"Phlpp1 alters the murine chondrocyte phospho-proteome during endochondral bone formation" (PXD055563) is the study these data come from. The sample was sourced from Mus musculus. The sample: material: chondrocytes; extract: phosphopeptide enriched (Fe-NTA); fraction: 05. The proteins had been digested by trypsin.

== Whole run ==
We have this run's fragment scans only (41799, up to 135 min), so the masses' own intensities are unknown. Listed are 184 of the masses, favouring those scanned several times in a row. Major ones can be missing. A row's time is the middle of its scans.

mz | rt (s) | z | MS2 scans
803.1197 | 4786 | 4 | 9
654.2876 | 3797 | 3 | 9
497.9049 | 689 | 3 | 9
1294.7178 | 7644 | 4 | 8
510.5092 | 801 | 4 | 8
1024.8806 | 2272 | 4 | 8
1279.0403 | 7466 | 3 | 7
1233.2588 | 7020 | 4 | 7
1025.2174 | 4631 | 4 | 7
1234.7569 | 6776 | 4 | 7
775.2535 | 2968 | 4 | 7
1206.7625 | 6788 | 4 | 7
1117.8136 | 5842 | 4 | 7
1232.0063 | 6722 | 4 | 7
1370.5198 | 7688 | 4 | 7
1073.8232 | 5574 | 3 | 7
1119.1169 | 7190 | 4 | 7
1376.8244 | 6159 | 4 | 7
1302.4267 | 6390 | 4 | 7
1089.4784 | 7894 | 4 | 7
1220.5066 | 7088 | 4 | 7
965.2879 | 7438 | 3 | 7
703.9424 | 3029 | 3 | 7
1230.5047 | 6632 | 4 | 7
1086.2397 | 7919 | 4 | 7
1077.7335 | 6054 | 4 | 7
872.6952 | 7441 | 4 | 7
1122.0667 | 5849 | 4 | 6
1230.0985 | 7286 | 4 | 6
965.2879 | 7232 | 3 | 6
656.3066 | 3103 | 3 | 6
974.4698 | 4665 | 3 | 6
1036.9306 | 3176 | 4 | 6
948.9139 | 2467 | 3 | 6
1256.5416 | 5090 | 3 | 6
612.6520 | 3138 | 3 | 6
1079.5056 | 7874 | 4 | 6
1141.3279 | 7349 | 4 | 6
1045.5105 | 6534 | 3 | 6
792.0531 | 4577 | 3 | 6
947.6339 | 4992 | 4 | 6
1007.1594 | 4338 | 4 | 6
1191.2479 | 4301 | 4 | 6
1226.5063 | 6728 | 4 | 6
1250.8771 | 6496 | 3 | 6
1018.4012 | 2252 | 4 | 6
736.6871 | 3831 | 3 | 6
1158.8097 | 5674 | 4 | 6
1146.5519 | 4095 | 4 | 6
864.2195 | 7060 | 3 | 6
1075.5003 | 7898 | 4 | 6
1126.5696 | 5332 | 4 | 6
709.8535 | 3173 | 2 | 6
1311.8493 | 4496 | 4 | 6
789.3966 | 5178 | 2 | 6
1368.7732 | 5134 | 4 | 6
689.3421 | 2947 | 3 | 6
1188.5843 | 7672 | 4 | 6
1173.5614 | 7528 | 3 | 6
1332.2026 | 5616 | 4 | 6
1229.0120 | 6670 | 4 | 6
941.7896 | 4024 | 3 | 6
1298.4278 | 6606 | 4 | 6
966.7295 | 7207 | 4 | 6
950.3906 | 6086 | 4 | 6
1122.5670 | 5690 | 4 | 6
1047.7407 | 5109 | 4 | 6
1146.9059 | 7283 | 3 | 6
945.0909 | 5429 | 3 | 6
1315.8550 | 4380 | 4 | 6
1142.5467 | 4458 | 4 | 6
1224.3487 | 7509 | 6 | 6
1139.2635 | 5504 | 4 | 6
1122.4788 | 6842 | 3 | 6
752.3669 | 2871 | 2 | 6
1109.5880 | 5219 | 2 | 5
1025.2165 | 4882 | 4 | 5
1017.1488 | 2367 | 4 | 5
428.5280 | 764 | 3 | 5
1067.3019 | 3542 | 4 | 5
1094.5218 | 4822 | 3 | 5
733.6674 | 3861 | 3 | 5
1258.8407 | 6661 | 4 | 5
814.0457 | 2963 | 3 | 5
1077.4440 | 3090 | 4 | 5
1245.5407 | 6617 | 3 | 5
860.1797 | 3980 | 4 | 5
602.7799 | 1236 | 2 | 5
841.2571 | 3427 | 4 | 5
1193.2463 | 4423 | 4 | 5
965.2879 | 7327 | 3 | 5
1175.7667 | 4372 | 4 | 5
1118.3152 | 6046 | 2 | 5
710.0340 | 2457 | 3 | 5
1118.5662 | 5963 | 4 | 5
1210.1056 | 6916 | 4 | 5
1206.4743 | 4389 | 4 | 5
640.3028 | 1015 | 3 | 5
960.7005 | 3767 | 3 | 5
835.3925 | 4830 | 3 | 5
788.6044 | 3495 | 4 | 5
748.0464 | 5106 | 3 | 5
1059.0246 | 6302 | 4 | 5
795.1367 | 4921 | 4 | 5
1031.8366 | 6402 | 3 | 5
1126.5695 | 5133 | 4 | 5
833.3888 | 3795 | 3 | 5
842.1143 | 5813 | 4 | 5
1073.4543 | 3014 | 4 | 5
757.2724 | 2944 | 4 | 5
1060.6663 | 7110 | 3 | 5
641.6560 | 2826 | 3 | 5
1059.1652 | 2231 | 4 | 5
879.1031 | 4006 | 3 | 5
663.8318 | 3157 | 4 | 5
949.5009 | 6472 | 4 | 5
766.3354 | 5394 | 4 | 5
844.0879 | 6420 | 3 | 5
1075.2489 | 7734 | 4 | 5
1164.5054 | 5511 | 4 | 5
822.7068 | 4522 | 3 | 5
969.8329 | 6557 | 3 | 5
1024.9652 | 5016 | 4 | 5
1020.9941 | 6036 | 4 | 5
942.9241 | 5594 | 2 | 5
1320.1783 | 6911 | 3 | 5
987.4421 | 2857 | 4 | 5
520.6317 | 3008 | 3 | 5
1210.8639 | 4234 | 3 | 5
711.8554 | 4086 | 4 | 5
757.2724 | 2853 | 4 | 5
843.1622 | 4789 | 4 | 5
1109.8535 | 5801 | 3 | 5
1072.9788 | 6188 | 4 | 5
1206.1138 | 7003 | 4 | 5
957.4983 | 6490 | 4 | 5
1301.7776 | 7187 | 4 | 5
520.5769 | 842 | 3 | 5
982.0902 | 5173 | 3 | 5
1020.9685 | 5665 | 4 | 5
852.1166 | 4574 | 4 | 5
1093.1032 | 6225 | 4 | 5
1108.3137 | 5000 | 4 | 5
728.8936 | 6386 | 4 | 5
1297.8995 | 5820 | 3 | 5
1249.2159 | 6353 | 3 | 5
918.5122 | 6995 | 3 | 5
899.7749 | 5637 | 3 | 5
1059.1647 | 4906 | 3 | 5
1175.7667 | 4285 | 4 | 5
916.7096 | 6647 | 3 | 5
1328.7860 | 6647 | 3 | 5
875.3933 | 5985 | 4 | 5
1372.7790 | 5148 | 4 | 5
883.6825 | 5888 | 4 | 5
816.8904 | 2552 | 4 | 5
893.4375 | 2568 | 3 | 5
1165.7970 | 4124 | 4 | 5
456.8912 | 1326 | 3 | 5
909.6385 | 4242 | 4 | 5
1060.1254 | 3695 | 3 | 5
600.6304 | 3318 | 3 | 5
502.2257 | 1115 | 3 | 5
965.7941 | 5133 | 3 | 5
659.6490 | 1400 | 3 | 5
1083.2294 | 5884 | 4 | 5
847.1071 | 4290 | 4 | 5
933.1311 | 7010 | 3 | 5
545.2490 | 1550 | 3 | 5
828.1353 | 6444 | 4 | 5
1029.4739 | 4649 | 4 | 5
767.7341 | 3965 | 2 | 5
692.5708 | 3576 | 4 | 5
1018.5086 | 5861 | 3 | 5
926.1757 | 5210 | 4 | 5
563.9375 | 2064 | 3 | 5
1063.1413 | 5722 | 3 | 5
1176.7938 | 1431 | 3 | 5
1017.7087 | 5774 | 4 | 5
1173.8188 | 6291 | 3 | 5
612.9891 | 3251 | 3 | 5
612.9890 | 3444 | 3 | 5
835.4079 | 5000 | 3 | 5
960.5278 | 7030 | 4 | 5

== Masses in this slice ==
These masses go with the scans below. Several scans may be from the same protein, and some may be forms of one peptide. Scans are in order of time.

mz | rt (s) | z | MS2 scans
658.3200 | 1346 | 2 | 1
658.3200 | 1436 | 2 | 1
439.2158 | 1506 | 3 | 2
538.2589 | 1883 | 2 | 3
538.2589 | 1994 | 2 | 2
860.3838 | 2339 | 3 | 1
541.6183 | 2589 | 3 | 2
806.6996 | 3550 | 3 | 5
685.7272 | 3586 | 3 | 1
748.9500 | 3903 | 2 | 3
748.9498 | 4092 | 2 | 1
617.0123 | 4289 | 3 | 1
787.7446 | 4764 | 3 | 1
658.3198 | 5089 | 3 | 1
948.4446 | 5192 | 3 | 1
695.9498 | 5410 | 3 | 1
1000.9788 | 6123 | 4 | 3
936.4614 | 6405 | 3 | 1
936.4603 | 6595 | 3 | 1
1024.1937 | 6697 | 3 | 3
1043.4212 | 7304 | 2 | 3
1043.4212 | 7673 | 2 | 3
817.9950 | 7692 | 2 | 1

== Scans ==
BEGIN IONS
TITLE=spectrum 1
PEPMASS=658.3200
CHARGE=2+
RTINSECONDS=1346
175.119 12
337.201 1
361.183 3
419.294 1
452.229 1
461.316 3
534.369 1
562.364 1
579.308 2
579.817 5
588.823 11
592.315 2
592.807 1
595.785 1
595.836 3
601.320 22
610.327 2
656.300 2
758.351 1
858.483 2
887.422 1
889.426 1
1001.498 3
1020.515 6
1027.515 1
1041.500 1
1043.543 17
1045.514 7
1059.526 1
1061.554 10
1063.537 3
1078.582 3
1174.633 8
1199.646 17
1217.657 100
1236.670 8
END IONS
Sequence: (+304.21)-RTPS(+79.97)EADR
Confidence: 0.85
Other candidates: (+304.21)-RT(+79.97)PSEADR, probability 0.05
Source protein: Protein numb homolog (Numb, Q9QZS3)
Peak identities (best match): y1 (175.119), y3 (361.183), b1 (461.316), a2 (534.369), b2 (562.364), y6-H3PO4 (656.300), b7-H3PO4 (1043.543)

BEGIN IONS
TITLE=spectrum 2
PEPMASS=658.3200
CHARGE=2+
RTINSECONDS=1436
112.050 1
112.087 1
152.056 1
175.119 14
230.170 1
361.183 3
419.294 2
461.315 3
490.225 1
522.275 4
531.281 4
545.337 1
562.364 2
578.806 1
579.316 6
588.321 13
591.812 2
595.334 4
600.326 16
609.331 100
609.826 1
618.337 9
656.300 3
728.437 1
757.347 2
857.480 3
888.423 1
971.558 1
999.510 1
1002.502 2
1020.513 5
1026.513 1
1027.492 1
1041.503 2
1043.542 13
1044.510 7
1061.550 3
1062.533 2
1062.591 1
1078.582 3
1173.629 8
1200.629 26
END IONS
Same precursor as scan 1. Recurring here: that scan's b1, b2, y1 and y3.
Sequence: (+304.21)-RTPS(+79.97)EADR
Confidence: 0.99
Other candidates: none close
Source protein: Protein numb homolog (Numb, Q9QZS3)
Peak identities: immonium R-NH3 (112.087), y1 (175.119), y3 (361.183), b1 (461.315), y4 (490.225), b7-H3PO4^2 (522.275), b2-NH3 (545.337), b2 (562.364), parent-H3PO4^2 (609.331), y6-H3PO4 (656.300), b4-H3PO4 (728.437), y7-H3PO4 (757.347), b5-H3PO4 (857.480), b7-H3PO4 (1043.542)

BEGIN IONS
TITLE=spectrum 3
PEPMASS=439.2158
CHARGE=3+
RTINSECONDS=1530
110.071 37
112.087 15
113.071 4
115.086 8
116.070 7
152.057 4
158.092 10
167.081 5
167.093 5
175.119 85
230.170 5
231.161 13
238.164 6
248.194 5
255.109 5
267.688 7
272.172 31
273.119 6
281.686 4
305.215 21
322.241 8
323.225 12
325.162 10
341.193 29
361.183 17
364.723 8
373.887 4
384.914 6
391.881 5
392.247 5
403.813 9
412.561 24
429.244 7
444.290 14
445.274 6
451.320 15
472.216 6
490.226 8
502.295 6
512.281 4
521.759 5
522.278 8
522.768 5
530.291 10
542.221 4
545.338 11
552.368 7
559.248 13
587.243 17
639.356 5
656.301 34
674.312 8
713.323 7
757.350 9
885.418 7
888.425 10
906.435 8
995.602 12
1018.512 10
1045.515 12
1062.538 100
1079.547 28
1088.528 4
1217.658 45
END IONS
Same neutral mass as scan 2, at another charge, but 2 min later. Recurring here: scan 2's y1, y3 and y4.
Sequence: (+304.21)-RTPS(+79.97)EADR
Confidence: 0.98
Other candidates: none close
Source protein: Protein numb homolog (Numb, Q9QZS3)
Peak identities: immonium R-NH3 (112.087), y1-NH3 (158.092), y1 (175.119), b1^2 (231.161), y2-NH3 (273.119), b2^2 (281.686), intact tag (305.215), y3 (361.183), b4-H3PO4^2 (364.723), b5-H3PO4^2 (429.244), y4-H2O (472.216), y4 (490.226), b7-H3PO4^2 (522.278), b2-NH3 (545.338), y5-H3PO4 (559.248), y6-H3PO4 (656.301), y7-H3PO4 (757.350)

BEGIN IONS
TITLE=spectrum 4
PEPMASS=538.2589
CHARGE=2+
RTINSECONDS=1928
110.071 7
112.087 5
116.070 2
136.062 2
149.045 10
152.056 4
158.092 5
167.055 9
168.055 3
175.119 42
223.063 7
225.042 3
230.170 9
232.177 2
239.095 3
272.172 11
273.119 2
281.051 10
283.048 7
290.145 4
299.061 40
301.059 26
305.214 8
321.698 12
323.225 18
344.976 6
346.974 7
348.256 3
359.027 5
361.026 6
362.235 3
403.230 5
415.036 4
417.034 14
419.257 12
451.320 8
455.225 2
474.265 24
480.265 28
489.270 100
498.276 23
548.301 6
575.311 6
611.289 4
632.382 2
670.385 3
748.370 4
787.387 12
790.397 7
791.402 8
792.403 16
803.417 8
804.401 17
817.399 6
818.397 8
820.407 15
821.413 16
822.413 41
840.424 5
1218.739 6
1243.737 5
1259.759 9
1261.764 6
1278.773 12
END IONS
Sequence: (+304.21)-GGSS(+79.97)LDR
Confidence: 0.60
Other candidates: (+304.21)-GGS(+79.97)SLDR, probability 0.35
Source protein: Dual E2 ubiquitin-conjugating enzyme/E3 ubiquitin-protein ligase BIRC6 (Birc6, O88738)
Peak identities (best match): immonium R-NH3 (112.087), y1-NH3 (158.092), y1 (175.119), y2-NH3 (273.119), y2 (290.145), intact tag (305.214), b1 (362.235), y3 (403.230), b2 (419.257), parent-H3PO4^2 (489.270), b4-H3PO4 (575.311), b6-H3PO4 (803.417)

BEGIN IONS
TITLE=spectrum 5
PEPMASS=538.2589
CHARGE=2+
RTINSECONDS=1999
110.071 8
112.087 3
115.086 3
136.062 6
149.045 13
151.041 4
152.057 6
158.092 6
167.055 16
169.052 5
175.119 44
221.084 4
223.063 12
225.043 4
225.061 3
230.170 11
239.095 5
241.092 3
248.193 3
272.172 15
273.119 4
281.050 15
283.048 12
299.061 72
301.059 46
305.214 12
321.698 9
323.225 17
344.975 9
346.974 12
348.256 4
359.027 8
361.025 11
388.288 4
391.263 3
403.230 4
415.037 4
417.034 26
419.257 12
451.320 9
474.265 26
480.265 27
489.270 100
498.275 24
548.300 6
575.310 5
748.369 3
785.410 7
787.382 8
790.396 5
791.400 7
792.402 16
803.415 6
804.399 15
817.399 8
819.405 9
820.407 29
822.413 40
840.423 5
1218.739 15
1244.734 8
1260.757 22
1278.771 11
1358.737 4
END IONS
Sequence: (+304.21)-GGSS(+79.97)LDR
Confidence: 0.60
Other candidates: (+304.21)-GGS(+79.97)SLDR, probability 0.40
Source protein: Dual E2 ubiquitin-conjugating enzyme/E3 ubiquitin-protein ligase BIRC6 (Birc6, O88738)
Peak identities (best match): immonium R-NH3 (112.087), y1-NH3 (158.092), y1 (175.119), y2-NH3 (273.119), intact tag (305.214), a2 (391.263), y3 (403.230), b2 (419.257), parent-H3PO4^2 (489.270), b4-H3PO4 (575.310), b6-H3PO4 (803.415)

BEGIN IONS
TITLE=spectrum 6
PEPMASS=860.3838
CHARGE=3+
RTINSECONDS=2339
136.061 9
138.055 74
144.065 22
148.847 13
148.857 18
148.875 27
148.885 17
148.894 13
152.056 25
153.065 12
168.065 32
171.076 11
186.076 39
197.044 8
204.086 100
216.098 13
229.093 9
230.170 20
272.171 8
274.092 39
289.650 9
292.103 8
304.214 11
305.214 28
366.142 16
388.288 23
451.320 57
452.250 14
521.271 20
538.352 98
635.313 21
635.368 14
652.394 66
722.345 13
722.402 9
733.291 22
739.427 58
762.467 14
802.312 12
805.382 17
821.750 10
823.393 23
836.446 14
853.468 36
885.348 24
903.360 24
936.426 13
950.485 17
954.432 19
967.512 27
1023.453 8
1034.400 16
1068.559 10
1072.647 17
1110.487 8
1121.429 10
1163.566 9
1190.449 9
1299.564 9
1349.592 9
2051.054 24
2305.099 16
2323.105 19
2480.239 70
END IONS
Sequence: (+304.21)-M(+15.99)S(+79.97)GGSTMSSGGGNTNNSNSK(+304.21)
Confidence: 0.99
Other candidates: none close
Source protein: LIM domain-binding protein 1 (Ldb1, P70662)
Peak identities: internal-NT (216.098), internal-NN (229.093), intact tag (305.214), y1 (451.320), b1 (452.250), b2-H3PO4 (521.271), y2 (538.352), b4-H3PO4 (635.313), y3-NH3 (635.368), y3 (652.394), b5-H3PO4 (722.345), y4-NH3 (722.402), b4 (733.291), y4 (739.427), b5-H2O (802.312), b6-H3PO4 (823.393), y5-NH3 (836.446), y5 (853.468), b6-H2O (903.360), y6-NH3 (950.485), b7-H3PO4 (954.432), y6 (967.512), b7-H2O (1034.400), y7 (1068.559), b8-H2O (1121.429), b12-H3PO4 (1299.564)

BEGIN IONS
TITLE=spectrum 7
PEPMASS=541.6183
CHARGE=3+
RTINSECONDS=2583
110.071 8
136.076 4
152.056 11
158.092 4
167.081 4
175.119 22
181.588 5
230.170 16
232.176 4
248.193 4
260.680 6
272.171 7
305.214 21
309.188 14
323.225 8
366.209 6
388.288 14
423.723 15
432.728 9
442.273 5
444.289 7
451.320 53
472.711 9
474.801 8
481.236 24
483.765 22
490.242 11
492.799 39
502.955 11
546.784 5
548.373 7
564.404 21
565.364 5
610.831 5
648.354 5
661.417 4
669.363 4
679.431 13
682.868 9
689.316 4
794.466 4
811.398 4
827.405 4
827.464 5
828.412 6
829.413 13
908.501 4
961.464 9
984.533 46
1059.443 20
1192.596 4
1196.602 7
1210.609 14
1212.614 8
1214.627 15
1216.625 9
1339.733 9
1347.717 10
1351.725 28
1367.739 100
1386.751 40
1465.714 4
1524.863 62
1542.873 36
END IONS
Sequence: (+304.21)-RSS(+79.97)NDDLK(+304.21)
Confidence: 0.65
Other candidates: (+304.21)-RS(+79.97)SNDDLK(+304.21), probability 0.25
Source protein: Probable ATP-dependent RNA helicase DDX59 (Ddx59, Q9DBN9)
Peak identities (best match): intact tag (305.214), b3-H3PO4^2 (309.188), b4-H3PO4^2 (366.209), b5-H3PO4^2 (423.723), y1 (451.320), b5^2 (472.711), b6-H3PO4^2 (481.236), y2 (564.404), y3-H2O (661.417), y3 (679.431), y5 (908.501), b6-H3PO4 (961.464), b6 (1059.443)

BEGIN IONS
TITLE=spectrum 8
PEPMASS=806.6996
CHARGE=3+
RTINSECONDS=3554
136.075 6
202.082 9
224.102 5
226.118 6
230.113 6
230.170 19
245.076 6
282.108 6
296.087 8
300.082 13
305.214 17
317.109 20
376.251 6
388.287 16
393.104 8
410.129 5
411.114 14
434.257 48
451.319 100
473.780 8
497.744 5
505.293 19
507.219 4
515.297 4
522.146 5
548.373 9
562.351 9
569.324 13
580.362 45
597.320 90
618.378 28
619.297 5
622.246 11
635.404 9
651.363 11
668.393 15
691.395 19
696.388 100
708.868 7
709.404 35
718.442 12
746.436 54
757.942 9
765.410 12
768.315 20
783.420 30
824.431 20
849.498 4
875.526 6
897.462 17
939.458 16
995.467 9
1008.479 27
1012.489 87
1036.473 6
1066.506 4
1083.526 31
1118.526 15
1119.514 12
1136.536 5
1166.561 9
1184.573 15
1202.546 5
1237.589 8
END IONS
Sequence: (+304.21)-EYVSNDATQS(+79.97)DDEEK(+304.21)
Confidence: 0.99
Other candidates: none close
Source protein: WD repeat-containing protein 44 (Wdr44, Q6NVE8)
Peak identities: immonium Y (136.075), internal-SN (202.082), internal-TQ (230.113), internal-DE (245.076), intact tag (305.214), internal-SND (317.109), b1 (434.257), y1 (451.319), y2-H2O (562.351), a2 (569.324), y2 (580.362), b2 (597.320), y8-H3PO4^2 (619.297), a3 (668.393), y3-H2O (691.395), b3 (696.388), y3 (709.404), b4-H2O (765.410), b4 (783.420), y4 (824.431), b5 (897.462), y5 (939.458), b6-NH3 (995.467), y6-H3PO4 (1008.479), b6 (1012.489), b7-NH3 (1066.506), b7 (1083.526), y7-H3PO4 (1136.536), b8-H2O (1166.561), b8 (1184.573), y8-H3PO4 (1237.589)

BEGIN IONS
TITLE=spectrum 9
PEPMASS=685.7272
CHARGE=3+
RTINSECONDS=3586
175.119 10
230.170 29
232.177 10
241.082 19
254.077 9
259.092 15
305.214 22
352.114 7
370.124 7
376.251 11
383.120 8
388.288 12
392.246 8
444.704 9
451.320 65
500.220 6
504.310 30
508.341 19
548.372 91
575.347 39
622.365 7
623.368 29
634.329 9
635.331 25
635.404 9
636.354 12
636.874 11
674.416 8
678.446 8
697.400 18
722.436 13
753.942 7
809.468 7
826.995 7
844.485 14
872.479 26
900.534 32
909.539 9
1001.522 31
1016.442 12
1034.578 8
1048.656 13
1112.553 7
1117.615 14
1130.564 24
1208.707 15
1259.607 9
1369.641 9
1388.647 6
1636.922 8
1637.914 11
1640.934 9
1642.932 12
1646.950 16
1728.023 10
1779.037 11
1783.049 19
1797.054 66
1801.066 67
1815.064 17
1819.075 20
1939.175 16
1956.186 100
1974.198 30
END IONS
Sequence: (+304.21)-SK(+304.21)VGS(+79.97)TENIK(+304.21)
Confidence: 0.50
Other candidates: (+304.21)-SK(+304.21)VGST(+79.97)ENIK(+304.21), probability 0.40
Source protein: Microtubule-associated protein 4 (Map4, P27546)
Peak identities (best match): intact tag (305.214), b1 (392.246), y1 (451.320), y3 (678.446), b8-H3PO4^2 (697.400), b9-H3PO4^2 (753.942), y7-H3PO4 (1034.578)

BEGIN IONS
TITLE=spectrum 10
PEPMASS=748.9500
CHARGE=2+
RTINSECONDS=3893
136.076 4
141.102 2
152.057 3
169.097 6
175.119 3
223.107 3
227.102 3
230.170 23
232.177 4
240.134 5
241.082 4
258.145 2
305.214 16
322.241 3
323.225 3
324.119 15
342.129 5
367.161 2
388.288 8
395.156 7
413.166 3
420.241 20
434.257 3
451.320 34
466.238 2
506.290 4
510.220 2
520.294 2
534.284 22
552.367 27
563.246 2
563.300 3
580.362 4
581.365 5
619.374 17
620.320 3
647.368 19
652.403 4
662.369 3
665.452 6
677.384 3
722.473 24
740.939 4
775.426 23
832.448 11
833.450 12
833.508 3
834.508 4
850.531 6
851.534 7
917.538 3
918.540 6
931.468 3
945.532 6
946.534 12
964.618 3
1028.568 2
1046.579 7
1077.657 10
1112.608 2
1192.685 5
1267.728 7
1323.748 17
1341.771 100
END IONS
Sequence: (+304.21)-DNIQGITK(+304.21)
Confidence: 0.90
Other candidates: none close
Source protein: Histone H4 (H4c1, P62806)
Peak identities: intact tag (305.214), b1 (420.241), y1 (451.320), a2 (506.290), b2 (534.284), y2 (552.367), a3 (619.374), b3 (647.368), y3 (665.452), y4 (722.473), b4 (775.426), b5 (832.448), y5-NH3 (833.508), y5 (850.531), a6 (917.538), b6 (945.532), b7-H2O (1028.568), b7 (1046.579), y7 (1077.657)

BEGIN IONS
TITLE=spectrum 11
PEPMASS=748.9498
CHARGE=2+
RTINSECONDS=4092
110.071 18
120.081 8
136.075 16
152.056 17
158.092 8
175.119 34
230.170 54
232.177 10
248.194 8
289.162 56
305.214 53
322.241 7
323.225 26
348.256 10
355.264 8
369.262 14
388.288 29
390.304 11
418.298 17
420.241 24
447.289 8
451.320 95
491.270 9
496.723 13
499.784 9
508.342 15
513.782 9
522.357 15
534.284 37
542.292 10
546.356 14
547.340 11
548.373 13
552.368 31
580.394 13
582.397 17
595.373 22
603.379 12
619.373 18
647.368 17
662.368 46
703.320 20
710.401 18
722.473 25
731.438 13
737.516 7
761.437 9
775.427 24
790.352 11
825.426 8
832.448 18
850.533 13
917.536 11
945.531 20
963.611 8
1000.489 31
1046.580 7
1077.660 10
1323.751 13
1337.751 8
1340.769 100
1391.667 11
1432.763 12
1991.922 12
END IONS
Same precursor as scan 10, but 3 min later. Shared peaks include that scan's b5, b6, b7, y1, y2, y4, y5 and y7.
Sequence: (+304.21)-DNIQGITK(+304.21)
Confidence: 0.90
Other candidates: (+304.21)-DEIVREK(+304.21), probability 0.05
Source protein: Histone H4 (H4c1, P62806)
Peak identities (best match): intact tag (305.214), b1 (420.241), y1 (451.320), b2 (534.284), y2 (552.368), a3 (619.373), b3 (647.368), y4 (722.473), b4 (775.427), b5 (832.448), y5 (850.533), a6 (917.536), b6 (945.531), y6 (963.611), b7 (1046.580), y7 (1077.660)

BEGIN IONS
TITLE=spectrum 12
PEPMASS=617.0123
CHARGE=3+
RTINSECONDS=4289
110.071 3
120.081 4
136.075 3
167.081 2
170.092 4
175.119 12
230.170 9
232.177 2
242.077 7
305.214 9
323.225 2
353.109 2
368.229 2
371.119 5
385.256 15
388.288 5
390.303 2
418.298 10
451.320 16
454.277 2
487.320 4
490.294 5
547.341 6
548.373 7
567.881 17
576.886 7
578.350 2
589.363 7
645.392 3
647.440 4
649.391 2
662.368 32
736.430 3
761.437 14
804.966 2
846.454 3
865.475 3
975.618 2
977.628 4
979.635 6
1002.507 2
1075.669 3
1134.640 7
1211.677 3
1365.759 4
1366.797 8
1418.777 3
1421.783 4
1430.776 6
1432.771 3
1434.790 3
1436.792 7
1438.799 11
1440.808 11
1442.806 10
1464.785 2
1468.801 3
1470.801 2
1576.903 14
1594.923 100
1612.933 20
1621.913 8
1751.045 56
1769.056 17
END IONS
Sequence: (+304.21)-GQVFEK(+304.21)S(+79.97)PLR
Confidence: 0.90
Other candidates: none close
Source protein: Large ribosomal subunit protein eL20 (Rpl18a, P62717)
Peak identities: immonium F (120.081), y1 (175.119), intact tag (305.214), y3-NH3 (368.229), y3 (385.256), y4-H3PO4 (454.277), b2 (490.294), b3 (589.363), b6^2 (649.391), b4 (736.430), b5 (865.475), b7-H3PO4 (1366.797), b7 (1464.785)

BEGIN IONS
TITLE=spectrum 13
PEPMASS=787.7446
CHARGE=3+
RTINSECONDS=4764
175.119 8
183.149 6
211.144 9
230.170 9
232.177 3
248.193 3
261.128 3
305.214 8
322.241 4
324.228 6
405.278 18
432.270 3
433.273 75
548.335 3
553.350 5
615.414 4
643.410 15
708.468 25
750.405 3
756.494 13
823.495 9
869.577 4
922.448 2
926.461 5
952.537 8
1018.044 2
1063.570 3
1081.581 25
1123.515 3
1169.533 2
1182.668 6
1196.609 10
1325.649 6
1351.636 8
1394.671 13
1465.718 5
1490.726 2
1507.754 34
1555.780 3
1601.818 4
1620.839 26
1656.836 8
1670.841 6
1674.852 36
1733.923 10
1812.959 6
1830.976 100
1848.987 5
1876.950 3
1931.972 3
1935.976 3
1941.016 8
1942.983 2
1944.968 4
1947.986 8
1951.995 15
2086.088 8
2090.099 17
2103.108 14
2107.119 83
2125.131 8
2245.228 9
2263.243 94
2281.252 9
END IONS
Sequence: (+304.21)-QPLLLS(+79.97)EDEEDTK(+304.21)R
Confidence: 0.99
Other candidates: none close
Source protein: Eukaryotic translation initiation factor 3 subunit C (Eif3c, Q8R1B4)
Peak identities: y1 (175.119), internal-PL-CO (183.149), internal-PL (211.144), intact tag (305.214), internal-PLL (324.228), a1 (405.278), b1 (433.273), a3 (615.414), b3 (643.410), y3 (708.468), b4 (756.494), y4 (823.495), b5 (869.577), y5 (952.537), y6-H2O (1063.570), y6 (1081.581), b8-H3PO4 (1182.668), y7 (1196.609), y8 (1325.649), y9-H3PO4 (1394.671), y10-H3PO4 (1507.754), b11-H3PO4 (1555.780), y11-H3PO4 (1620.839), b12-H3PO4 (1656.836), y12-H3PO4 (1733.923), y13-H3PO4 (1830.976)

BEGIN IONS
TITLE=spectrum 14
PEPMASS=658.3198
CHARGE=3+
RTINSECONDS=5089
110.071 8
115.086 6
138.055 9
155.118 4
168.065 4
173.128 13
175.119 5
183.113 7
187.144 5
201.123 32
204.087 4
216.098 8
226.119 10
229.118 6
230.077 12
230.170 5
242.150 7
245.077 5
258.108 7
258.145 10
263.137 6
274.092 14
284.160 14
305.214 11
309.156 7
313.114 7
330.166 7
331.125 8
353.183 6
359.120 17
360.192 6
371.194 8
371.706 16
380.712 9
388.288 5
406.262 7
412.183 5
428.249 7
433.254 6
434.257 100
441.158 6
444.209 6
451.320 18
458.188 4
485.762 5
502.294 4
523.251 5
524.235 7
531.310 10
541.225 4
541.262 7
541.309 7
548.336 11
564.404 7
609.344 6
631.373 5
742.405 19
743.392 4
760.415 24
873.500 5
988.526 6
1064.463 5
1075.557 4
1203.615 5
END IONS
Sequence: (+304.21)-EPQTLDSQIQETS(+79.97)I
Confidence: 0.85
Other candidates: (+304.21)-EPQTLDSQIQET(+79.97)SI, probability 0.15
Source protein: Microtubule-associated protein 4 (Map4, P27546)
Peak identities (best match): y2-H3PO4 (201.123), intact tag (305.214), internal-DSQ-H2O (313.114), internal-TLD (330.166), internal-DSQ (331.125), internal-IQE-H2O (353.183), internal-IQE (371.194), a1 (406.262), b1 (434.257), internal-LDSQ (444.209), b2 (531.310), a3 (631.373), b4-H2O (742.405), b4-NH3 (743.392), b4 (760.415), b5 (873.500), b6 (988.526), b7 (1075.557), b8 (1203.615)

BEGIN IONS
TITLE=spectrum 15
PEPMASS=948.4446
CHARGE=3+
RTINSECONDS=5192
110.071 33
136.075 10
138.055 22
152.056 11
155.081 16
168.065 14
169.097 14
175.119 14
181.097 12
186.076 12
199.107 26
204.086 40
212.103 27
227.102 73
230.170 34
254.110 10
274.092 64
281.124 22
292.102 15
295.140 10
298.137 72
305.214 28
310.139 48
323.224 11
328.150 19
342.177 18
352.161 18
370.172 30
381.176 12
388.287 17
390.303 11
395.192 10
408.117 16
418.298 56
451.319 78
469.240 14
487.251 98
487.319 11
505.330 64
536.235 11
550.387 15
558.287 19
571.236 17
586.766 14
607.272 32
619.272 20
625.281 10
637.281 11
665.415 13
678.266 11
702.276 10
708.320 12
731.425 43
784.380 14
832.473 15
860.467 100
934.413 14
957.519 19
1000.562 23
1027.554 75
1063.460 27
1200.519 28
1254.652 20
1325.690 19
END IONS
Sequence: (+304.21)-LSPEEPAPEAPET(+79.97)PETPEAPGGSAV
Confidence: 0.45
Other candidates: (+304.21)-LSPEEPAPEAPETPET(+79.97)PEAPGGSAV, probability 0.45
Source protein: TSC22 domain family protein 3 (Tsc22d3, Q9Z2S7)
Peak identities (best match): internal-PGG (212.103), internal-EPA (298.137), intact tag (305.214), internal-PET-H2O (310.139), internal-PET (328.150), internal-PGGSA (370.172), a1 (390.303), internal-EPAP (395.192), internal-PET(+79.97) (408.117), b1 (418.298), y6-H2O (469.240), y6 (487.251), b2-H2O (487.319), b2 (505.330), y7 (558.287), internal-PETPEA (625.281), b4 (731.425), y9 (784.380), a5 (832.473), b5 (860.467), b6 (957.519), b9 (1254.652), b10 (1325.690)

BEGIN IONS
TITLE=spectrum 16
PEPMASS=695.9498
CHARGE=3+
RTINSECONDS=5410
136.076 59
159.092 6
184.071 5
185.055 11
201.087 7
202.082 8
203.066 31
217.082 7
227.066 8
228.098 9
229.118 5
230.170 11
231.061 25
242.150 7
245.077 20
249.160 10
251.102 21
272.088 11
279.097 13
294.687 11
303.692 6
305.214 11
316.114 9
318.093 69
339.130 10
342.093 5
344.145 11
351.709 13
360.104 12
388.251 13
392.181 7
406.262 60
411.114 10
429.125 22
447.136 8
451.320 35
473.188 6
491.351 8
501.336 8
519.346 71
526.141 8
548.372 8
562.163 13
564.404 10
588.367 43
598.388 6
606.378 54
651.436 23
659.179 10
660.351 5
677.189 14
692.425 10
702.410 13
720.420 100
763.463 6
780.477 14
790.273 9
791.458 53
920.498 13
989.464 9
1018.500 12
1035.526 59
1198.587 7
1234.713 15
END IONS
Sequence: (+304.21)-TLSNAEDYLDDEDS(+79.97)D
Confidence: 0.99
Other candidates: none close
Source protein: Osteoclast-stimulating factor 1 (Ostf1, Q62422)
Peak identities: immonium Y (136.076), internal-SN-H2O (184.071), internal-AE (201.087), internal-SN (202.082), y2-H3PO4 (203.066), internal-ED-CO (217.082), internal-ED-H2O (227.066), internal-LD (229.118), internal-DD (231.061), internal-ED (245.077), internal-DY-CO (251.102), internal-DY (279.097), intact tag (305.214), internal-AED (316.114), y3-H3PO4 (318.093), internal-DDE-H2O (342.093), internal-LDD (344.145), internal-DDE (360.104), internal-DYL (392.181), b1 (406.262), y4-H3PO4 (447.136), internal-LDDE (473.188), a2 (491.351), b2-H2O (501.336), b2 (519.346), y5-H3PO4 (562.163), b3-H2O (588.367), b3 (606.378), y6-H3PO4 (677.189), a4 (692.425), b4-H2O (702.410), b4 (720.420), a5 (763.463), y7-H3PO4 (790.273), b5 (791.458), b6 (920.498), b7-NH3 (1018.500), b7 (1035.526), b8 (1198.587)

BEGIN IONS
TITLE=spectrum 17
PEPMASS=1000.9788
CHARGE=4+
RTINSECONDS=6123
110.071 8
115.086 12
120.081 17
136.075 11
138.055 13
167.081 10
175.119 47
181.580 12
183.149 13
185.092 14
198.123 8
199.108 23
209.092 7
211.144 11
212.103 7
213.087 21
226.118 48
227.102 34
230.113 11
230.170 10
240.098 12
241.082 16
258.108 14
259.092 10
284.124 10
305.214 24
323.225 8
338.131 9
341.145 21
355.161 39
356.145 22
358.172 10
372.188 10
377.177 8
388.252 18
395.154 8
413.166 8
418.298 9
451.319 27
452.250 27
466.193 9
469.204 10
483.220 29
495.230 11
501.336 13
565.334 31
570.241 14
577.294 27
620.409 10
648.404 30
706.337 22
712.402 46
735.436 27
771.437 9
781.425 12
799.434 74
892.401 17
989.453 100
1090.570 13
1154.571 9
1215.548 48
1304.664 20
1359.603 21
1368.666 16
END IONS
Sequence: (+304.21)-M(+15.99)LFSPEEVDLPQEQPLPDQQGSPEPGEESLSDR
Confidence: 0.90
Other candidates: none close
Source protein: Prolyl 3-hydroxylase 1 (P3h1, Q3V1T4)
Peak identities: immonium F (120.081), internal-SP-H2O (167.081), y1 (175.119), internal-LP-CO (183.149), internal-SP (185.092), internal-PQ-CO (198.123), internal-PE-CO (199.108), internal-PE-H2O (209.092), internal-LP (211.144), internal-PD (213.087), internal-PQ (226.118), internal-PE (227.102), internal-QE-CO (230.113), internal-QE-H2O (240.098), internal-EE-H2O (241.082), internal-QE (258.108), internal-EE (259.092), internal-EPG (284.124), intact tag (305.214), internal-PDQ (341.145), internal-PQE (355.161), internal-PEE (356.145), y3 (377.177), internal-EPGE (413.166), b1 (452.250), internal-PDQQ (469.204), internal-PQEQ (483.220), y9^2 (495.230), b2-CH4SO (501.336), b2 (565.334), internal-PEEVD (570.241), y5 (577.294), b3-CH4SO (648.404), y6 (706.337), b3 (712.402), b4-CH4SO (735.436), a4 (771.437), b4-H2O (781.425), b4 (799.434), y8 (892.401), y9 (989.453), b7-CH4SO (1090.570), b7 (1154.571), y11 (1215.548), b9-CH4SO (1304.664), y13 (1359.603), b9 (1368.666)

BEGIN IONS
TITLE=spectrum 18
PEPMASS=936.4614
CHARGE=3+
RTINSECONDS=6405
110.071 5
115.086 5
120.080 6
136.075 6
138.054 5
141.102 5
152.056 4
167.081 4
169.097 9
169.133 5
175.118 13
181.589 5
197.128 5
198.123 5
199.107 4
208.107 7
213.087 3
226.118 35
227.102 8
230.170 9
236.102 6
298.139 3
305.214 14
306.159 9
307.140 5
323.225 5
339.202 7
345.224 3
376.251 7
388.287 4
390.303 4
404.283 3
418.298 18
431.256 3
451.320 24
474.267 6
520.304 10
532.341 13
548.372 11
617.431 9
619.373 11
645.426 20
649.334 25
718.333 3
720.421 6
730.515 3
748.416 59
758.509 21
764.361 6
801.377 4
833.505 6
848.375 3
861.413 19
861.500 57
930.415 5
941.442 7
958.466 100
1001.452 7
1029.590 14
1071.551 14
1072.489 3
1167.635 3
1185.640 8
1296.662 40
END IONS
Sequence: (+304.21)-AGSVELPASS(+79.97)PMPQLPPDTLEMR
Confidence: 0.85
Other candidates: (+304.21)-AGSVELPAS(+79.97)SPMPQLPPDTLEMR, probability 0.15
Source protein: Ribonuclease P protein subunit p25-like protein (Rpp25l, Q99JH1)
Peak identities (best match): internal-PA-CO (141.102), internal-PA (169.097), y1 (175.118), internal-PQ-CO (198.123), internal-PD (213.087), internal-PQ (226.118), intact tag (305.214), y2 (306.159), internal-PQL (339.202), b1 (376.251), b3 (520.304), b4 (619.373), y5 (649.334), a5 (720.421), b5 (748.416), y6 (764.361), a6 (833.505), y7 (861.413), b6 (861.500), y8-NH3 (941.442), y8 (958.466), b8 (1029.590), y9 (1071.551), b10-H3PO4 (1185.640), y11 (1296.662)

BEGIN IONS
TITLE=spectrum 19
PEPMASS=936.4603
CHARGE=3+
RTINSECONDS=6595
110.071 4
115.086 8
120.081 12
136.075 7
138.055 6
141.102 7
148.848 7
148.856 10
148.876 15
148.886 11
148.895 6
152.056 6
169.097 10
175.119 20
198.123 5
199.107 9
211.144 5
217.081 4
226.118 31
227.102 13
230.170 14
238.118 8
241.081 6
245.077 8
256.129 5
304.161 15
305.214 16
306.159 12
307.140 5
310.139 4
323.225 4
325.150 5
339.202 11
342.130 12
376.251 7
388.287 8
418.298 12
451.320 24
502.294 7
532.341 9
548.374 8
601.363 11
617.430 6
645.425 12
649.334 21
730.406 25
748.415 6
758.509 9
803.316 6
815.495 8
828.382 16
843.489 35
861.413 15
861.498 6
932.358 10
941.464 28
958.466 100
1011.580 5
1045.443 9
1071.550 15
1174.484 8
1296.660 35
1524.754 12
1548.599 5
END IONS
The same precursor as scan 18, but 3 min later. A modification may sit on another residue here, which would move the fragments between the two sites. Recurring here: scan 18's b1, y1, y2, y5, y7, y8, y9 and y11.
Sequence: (+304.21)-AGS(+79.97)VELPASSPMPQLPPDTLEMR
Confidence: 0.99
Other candidates: none close
Source protein: Ribonuclease P protein subunit p25-like protein (Rpp25l, Q99JH1)
Peak identities: internal-PA-CO (141.102), internal-PA (169.097), y1 (175.119), internal-PQ-CO (198.123), internal-LP (211.144), internal-DT (217.081), internal-PQ (226.118), internal-PAS-H2O (238.118), internal-PAS (256.129), intact tag (305.214), y2 (306.159), internal-PPD (310.139), internal-PQL (339.202), b1 (376.251), b3-H3PO4 (502.294), b4-H3PO4 (601.363), y5 (649.334), b5-H3PO4 (730.406), b5 (828.382), b6-H3PO4 (843.489), y7 (861.413), b6 (941.464), y8 (958.466), b8-H3PO4 (1011.580), y9 (1071.550), y11 (1296.660), y13 (1524.754)

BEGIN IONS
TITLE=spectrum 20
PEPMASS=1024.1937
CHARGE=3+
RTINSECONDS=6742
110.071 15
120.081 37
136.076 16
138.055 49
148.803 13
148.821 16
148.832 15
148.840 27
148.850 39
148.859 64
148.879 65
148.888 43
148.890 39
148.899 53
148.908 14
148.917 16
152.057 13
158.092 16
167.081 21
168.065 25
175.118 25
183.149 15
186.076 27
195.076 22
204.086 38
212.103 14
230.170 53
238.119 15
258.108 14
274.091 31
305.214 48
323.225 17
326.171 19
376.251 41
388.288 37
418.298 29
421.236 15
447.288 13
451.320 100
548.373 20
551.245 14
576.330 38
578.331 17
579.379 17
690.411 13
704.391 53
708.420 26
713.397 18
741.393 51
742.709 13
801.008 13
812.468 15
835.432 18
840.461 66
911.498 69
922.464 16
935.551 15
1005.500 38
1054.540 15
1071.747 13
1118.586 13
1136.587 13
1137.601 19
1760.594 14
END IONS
Sequence: (+304.21)-AAEQMSTLPIDAPS(+79.97)PLENLEQK(+304.21)
Confidence: 0.85
Other candidates: (+304.21)-AAEQMST(+79.97)LPIDAPSPLENLEQK(+304.21), probability 0.10
Source protein: Microtubule-associated protein 4 (Map4, P27546)
Peak identities (best match): intact tag (305.214), internal-PID (326.171), b1 (376.251), b2 (447.288), y1 (451.320), b3 (576.330), y2 (579.379), y3-H2O (690.411), b4 (704.391), y3 (708.420), b5 (835.432), b6 (922.464), y5 (935.551), b7-H2O (1005.500), y17^2 (1118.586), b8 (1136.587)

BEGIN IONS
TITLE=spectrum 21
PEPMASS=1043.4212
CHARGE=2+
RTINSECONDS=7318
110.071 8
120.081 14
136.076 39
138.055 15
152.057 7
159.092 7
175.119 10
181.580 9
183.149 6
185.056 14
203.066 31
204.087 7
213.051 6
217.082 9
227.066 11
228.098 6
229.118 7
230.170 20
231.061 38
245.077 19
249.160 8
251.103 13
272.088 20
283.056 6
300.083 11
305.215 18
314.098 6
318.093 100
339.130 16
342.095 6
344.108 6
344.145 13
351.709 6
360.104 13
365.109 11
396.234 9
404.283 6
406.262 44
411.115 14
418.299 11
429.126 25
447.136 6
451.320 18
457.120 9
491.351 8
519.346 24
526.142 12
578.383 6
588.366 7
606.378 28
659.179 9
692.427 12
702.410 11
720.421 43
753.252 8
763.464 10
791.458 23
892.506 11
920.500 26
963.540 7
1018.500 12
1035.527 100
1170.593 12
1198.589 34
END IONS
Same neutral mass as scan 16, in a different charge state, but 32 min later. Shared peaks include that scan's b1, b2, b3, b4, b5, b6, b7 and b8.
Sequence: (+304.21)-TLSNAEDYLDDEDS(+79.97)D
Confidence: 0.99
Other candidates: none close
Source protein: Osteoclast-stimulating factor 1 (Ostf1, Q62422)
Peak identities: immonium Y (136.076), y2-H3PO4 (203.066), internal-ED-CO (217.082), internal-ED-H2O (227.066), internal-LD (229.118), internal-DD (231.061), internal-ED (245.077), intact tag (305.215), y3-H3PO4 (318.093), internal-DDE-H2O (342.095), internal-LDD (344.145), internal-DDE (360.104), b1 (406.262), y4-H3PO4 (447.136), a2 (491.351), b2 (519.346), a3 (578.383), b3-H2O (588.366), b3 (606.378), a4 (692.427), b4-H2O (702.410), b4 (720.421), a5 (763.464), b5 (791.458), a6 (892.506), b6 (920.500), b7-NH3 (1018.500), b7 (1035.527), a8 (1170.593), b8 (1198.589)

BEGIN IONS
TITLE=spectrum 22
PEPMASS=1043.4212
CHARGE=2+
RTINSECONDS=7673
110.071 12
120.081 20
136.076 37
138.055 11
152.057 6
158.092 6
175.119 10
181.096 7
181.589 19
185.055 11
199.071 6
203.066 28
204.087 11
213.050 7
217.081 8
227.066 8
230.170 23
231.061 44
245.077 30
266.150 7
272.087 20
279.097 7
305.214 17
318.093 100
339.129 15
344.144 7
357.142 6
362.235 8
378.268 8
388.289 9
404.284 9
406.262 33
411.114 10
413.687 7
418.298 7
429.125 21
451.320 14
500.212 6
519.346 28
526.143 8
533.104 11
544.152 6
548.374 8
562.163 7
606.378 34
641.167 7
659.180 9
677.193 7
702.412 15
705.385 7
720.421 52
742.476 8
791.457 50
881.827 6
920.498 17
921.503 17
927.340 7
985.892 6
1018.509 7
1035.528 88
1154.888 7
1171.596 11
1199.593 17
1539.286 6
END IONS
The same precursor as scan 21, but 6 min later. The peaks in common include that scan's b1, b2, b3, b4, b5, b6 and b7.
Sequence: (+304.21)-TLSNAEDYLDDEDS(+79.97)D
Confidence: 0.99
Other candidates: none close
Source protein: Osteoclast-stimulating factor 1 (Ostf1, Q62422)
Peak identities: immonium Y (136.076), y2-H3PO4 (203.066), internal-ED-CO (217.081), internal-ED-H2O (227.066), internal-DD (231.061), internal-ED (245.077), internal-DY (279.097), intact tag (305.214), y3-H3PO4 (318.093), internal-LDD (344.144), a1 (378.268), b1 (406.262), b2 (519.346), y5-H3PO4 (562.163), b3 (606.378), y6-H3PO4 (677.193), b4-H2O (702.412), b4 (720.421), b5 (791.457), b6 (920.498), b6 iso1 (921.503), b7-NH3 (1018.509), b7 (1035.528)

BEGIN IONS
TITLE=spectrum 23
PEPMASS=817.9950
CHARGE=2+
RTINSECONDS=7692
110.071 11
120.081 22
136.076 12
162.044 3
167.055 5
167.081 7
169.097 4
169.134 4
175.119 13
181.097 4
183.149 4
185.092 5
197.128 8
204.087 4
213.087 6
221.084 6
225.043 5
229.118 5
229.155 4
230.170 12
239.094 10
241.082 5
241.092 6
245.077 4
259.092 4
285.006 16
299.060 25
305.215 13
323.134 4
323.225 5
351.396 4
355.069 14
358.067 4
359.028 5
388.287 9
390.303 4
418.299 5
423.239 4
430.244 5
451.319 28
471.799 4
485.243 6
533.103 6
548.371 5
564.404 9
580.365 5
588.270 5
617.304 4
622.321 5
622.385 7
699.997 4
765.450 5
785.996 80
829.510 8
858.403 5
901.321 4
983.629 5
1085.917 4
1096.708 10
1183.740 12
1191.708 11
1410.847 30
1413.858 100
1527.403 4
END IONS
Sequence: (+304.21)-M(+15.99)SLLQLVEILR
Confidence: 0.90
Other candidates: none close
Source protein: Unconventional myosin-Ic (Myo1c, Q9WTI7)
Peak identities: y1 (175.119), intact tag (305.215), b4 (765.450), parent-CH4SO^2 (785.996), b5-CH4SO (829.510), y8 (983.629), y9 (1096.708), y10 (1183.740)

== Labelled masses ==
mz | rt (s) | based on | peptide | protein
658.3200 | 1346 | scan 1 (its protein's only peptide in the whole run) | (+304.21)-RTPS(+79.97)EADR (site uncertain) | Numb (rests on one peptide)
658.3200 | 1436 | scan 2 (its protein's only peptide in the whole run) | (+304.21)-RTPS(+79.97)EADR | Numb (rests on one peptide)
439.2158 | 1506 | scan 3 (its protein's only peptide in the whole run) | (+304.21)-RTPS(+79.97)EADR | Numb (rests on one peptide)
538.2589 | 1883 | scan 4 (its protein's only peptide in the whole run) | (+304.21)-GGSS(+79.97)LDR (site uncertain) | Birc6 (rests on one peptide)
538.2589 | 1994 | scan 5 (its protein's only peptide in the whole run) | (+304.21)-GGSS(+79.97)LDR (site uncertain) | Birc6 (rests on one peptide)
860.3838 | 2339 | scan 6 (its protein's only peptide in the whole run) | (+304.21)-M(+15.99)S(+79.97)GGSTMSSGGGNTNNSNSK(+304.21) | Ldb1 (rests on one peptide)
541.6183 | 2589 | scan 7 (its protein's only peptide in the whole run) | (+304.21)-RSS(+79.97)NDDLK(+304.21) (site uncertain) | Ddx59 (rests on one peptide)
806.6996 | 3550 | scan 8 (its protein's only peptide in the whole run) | (+304.21)-EYVSNDATQS(+79.97)DDEEK(+304.21) | Wdr44 (rests on one peptide)
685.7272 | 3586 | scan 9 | (+304.21)-SK(+304.21)VGS(+79.97)TENIK(+304.21) (site uncertain) | Map4
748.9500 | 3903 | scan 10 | (+304.21)-DNIQGITK(+304.21) | H4c1
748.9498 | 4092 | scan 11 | (+304.21)-DNIQGITK(+304.21) | H4c1
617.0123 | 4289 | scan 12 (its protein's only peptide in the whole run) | (+304.21)-GQVFEK(+304.21)S(+79.97)PLR | Rpl18a (rests on one peptide)
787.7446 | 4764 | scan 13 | (+304.21)-QPLLLS(+79.97)EDEEDTK(+304.21)R | Eif3c
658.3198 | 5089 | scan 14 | (+304.21)-EPQTLDSQIQETS(+79.97)I (site uncertain) | Map4
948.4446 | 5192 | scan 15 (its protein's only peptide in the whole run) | (+304.21)-LSPEEPAPEAPET(+79.97)PETPEAPGGSAV (site uncertain) | Tsc22d3 (rests on one peptide)
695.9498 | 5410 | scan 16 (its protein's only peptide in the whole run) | (+304.21)-TLSNAEDYLDDEDS(+79.97)D | Ostf1 (rests on one peptide)
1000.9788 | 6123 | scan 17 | (+304.21)-M(+15.99)LFSPEEVDLPQEQPLPDQQGSPEPGEESLSDR | P3h1
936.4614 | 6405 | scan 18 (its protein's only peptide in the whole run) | (+304.21)-AGSVELPASS(+79.97)PMPQLPPDTLEMR (site uncertain) | Rpp25l (rests on one peptide)
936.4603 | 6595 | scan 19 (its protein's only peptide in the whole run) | (+304.21)-AGS(+79.97)VELPASSPMPQLPPDTLEMR | Rpp25l (rests on one peptide)
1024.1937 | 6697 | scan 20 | (+304.21)-AAEQMSTLPIDAPS(+79.97)PLENLEQK(+304.21) (site uncertain) | Map4
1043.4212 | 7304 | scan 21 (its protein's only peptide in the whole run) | (+304.21)-TLSNAEDYLDDEDS(+79.97)D | Ostf1 (rests on one peptide)
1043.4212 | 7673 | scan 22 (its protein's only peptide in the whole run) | (+304.21)-TLSNAEDYLDDEDS(+79.97)D | Ostf1 (rests on one peptide)
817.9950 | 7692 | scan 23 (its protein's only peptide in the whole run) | (+304.21)-M(+15.99)SLLQLVEILR | Myo1c (rests on one peptide)

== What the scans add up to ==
- Scans 9, 14 and 20: 3 peptides of Microtubule-associated protein 4 (Map4, P27546). These scans cover residues 604-625, 910-919 and 1112-1125 of its 1125 residues.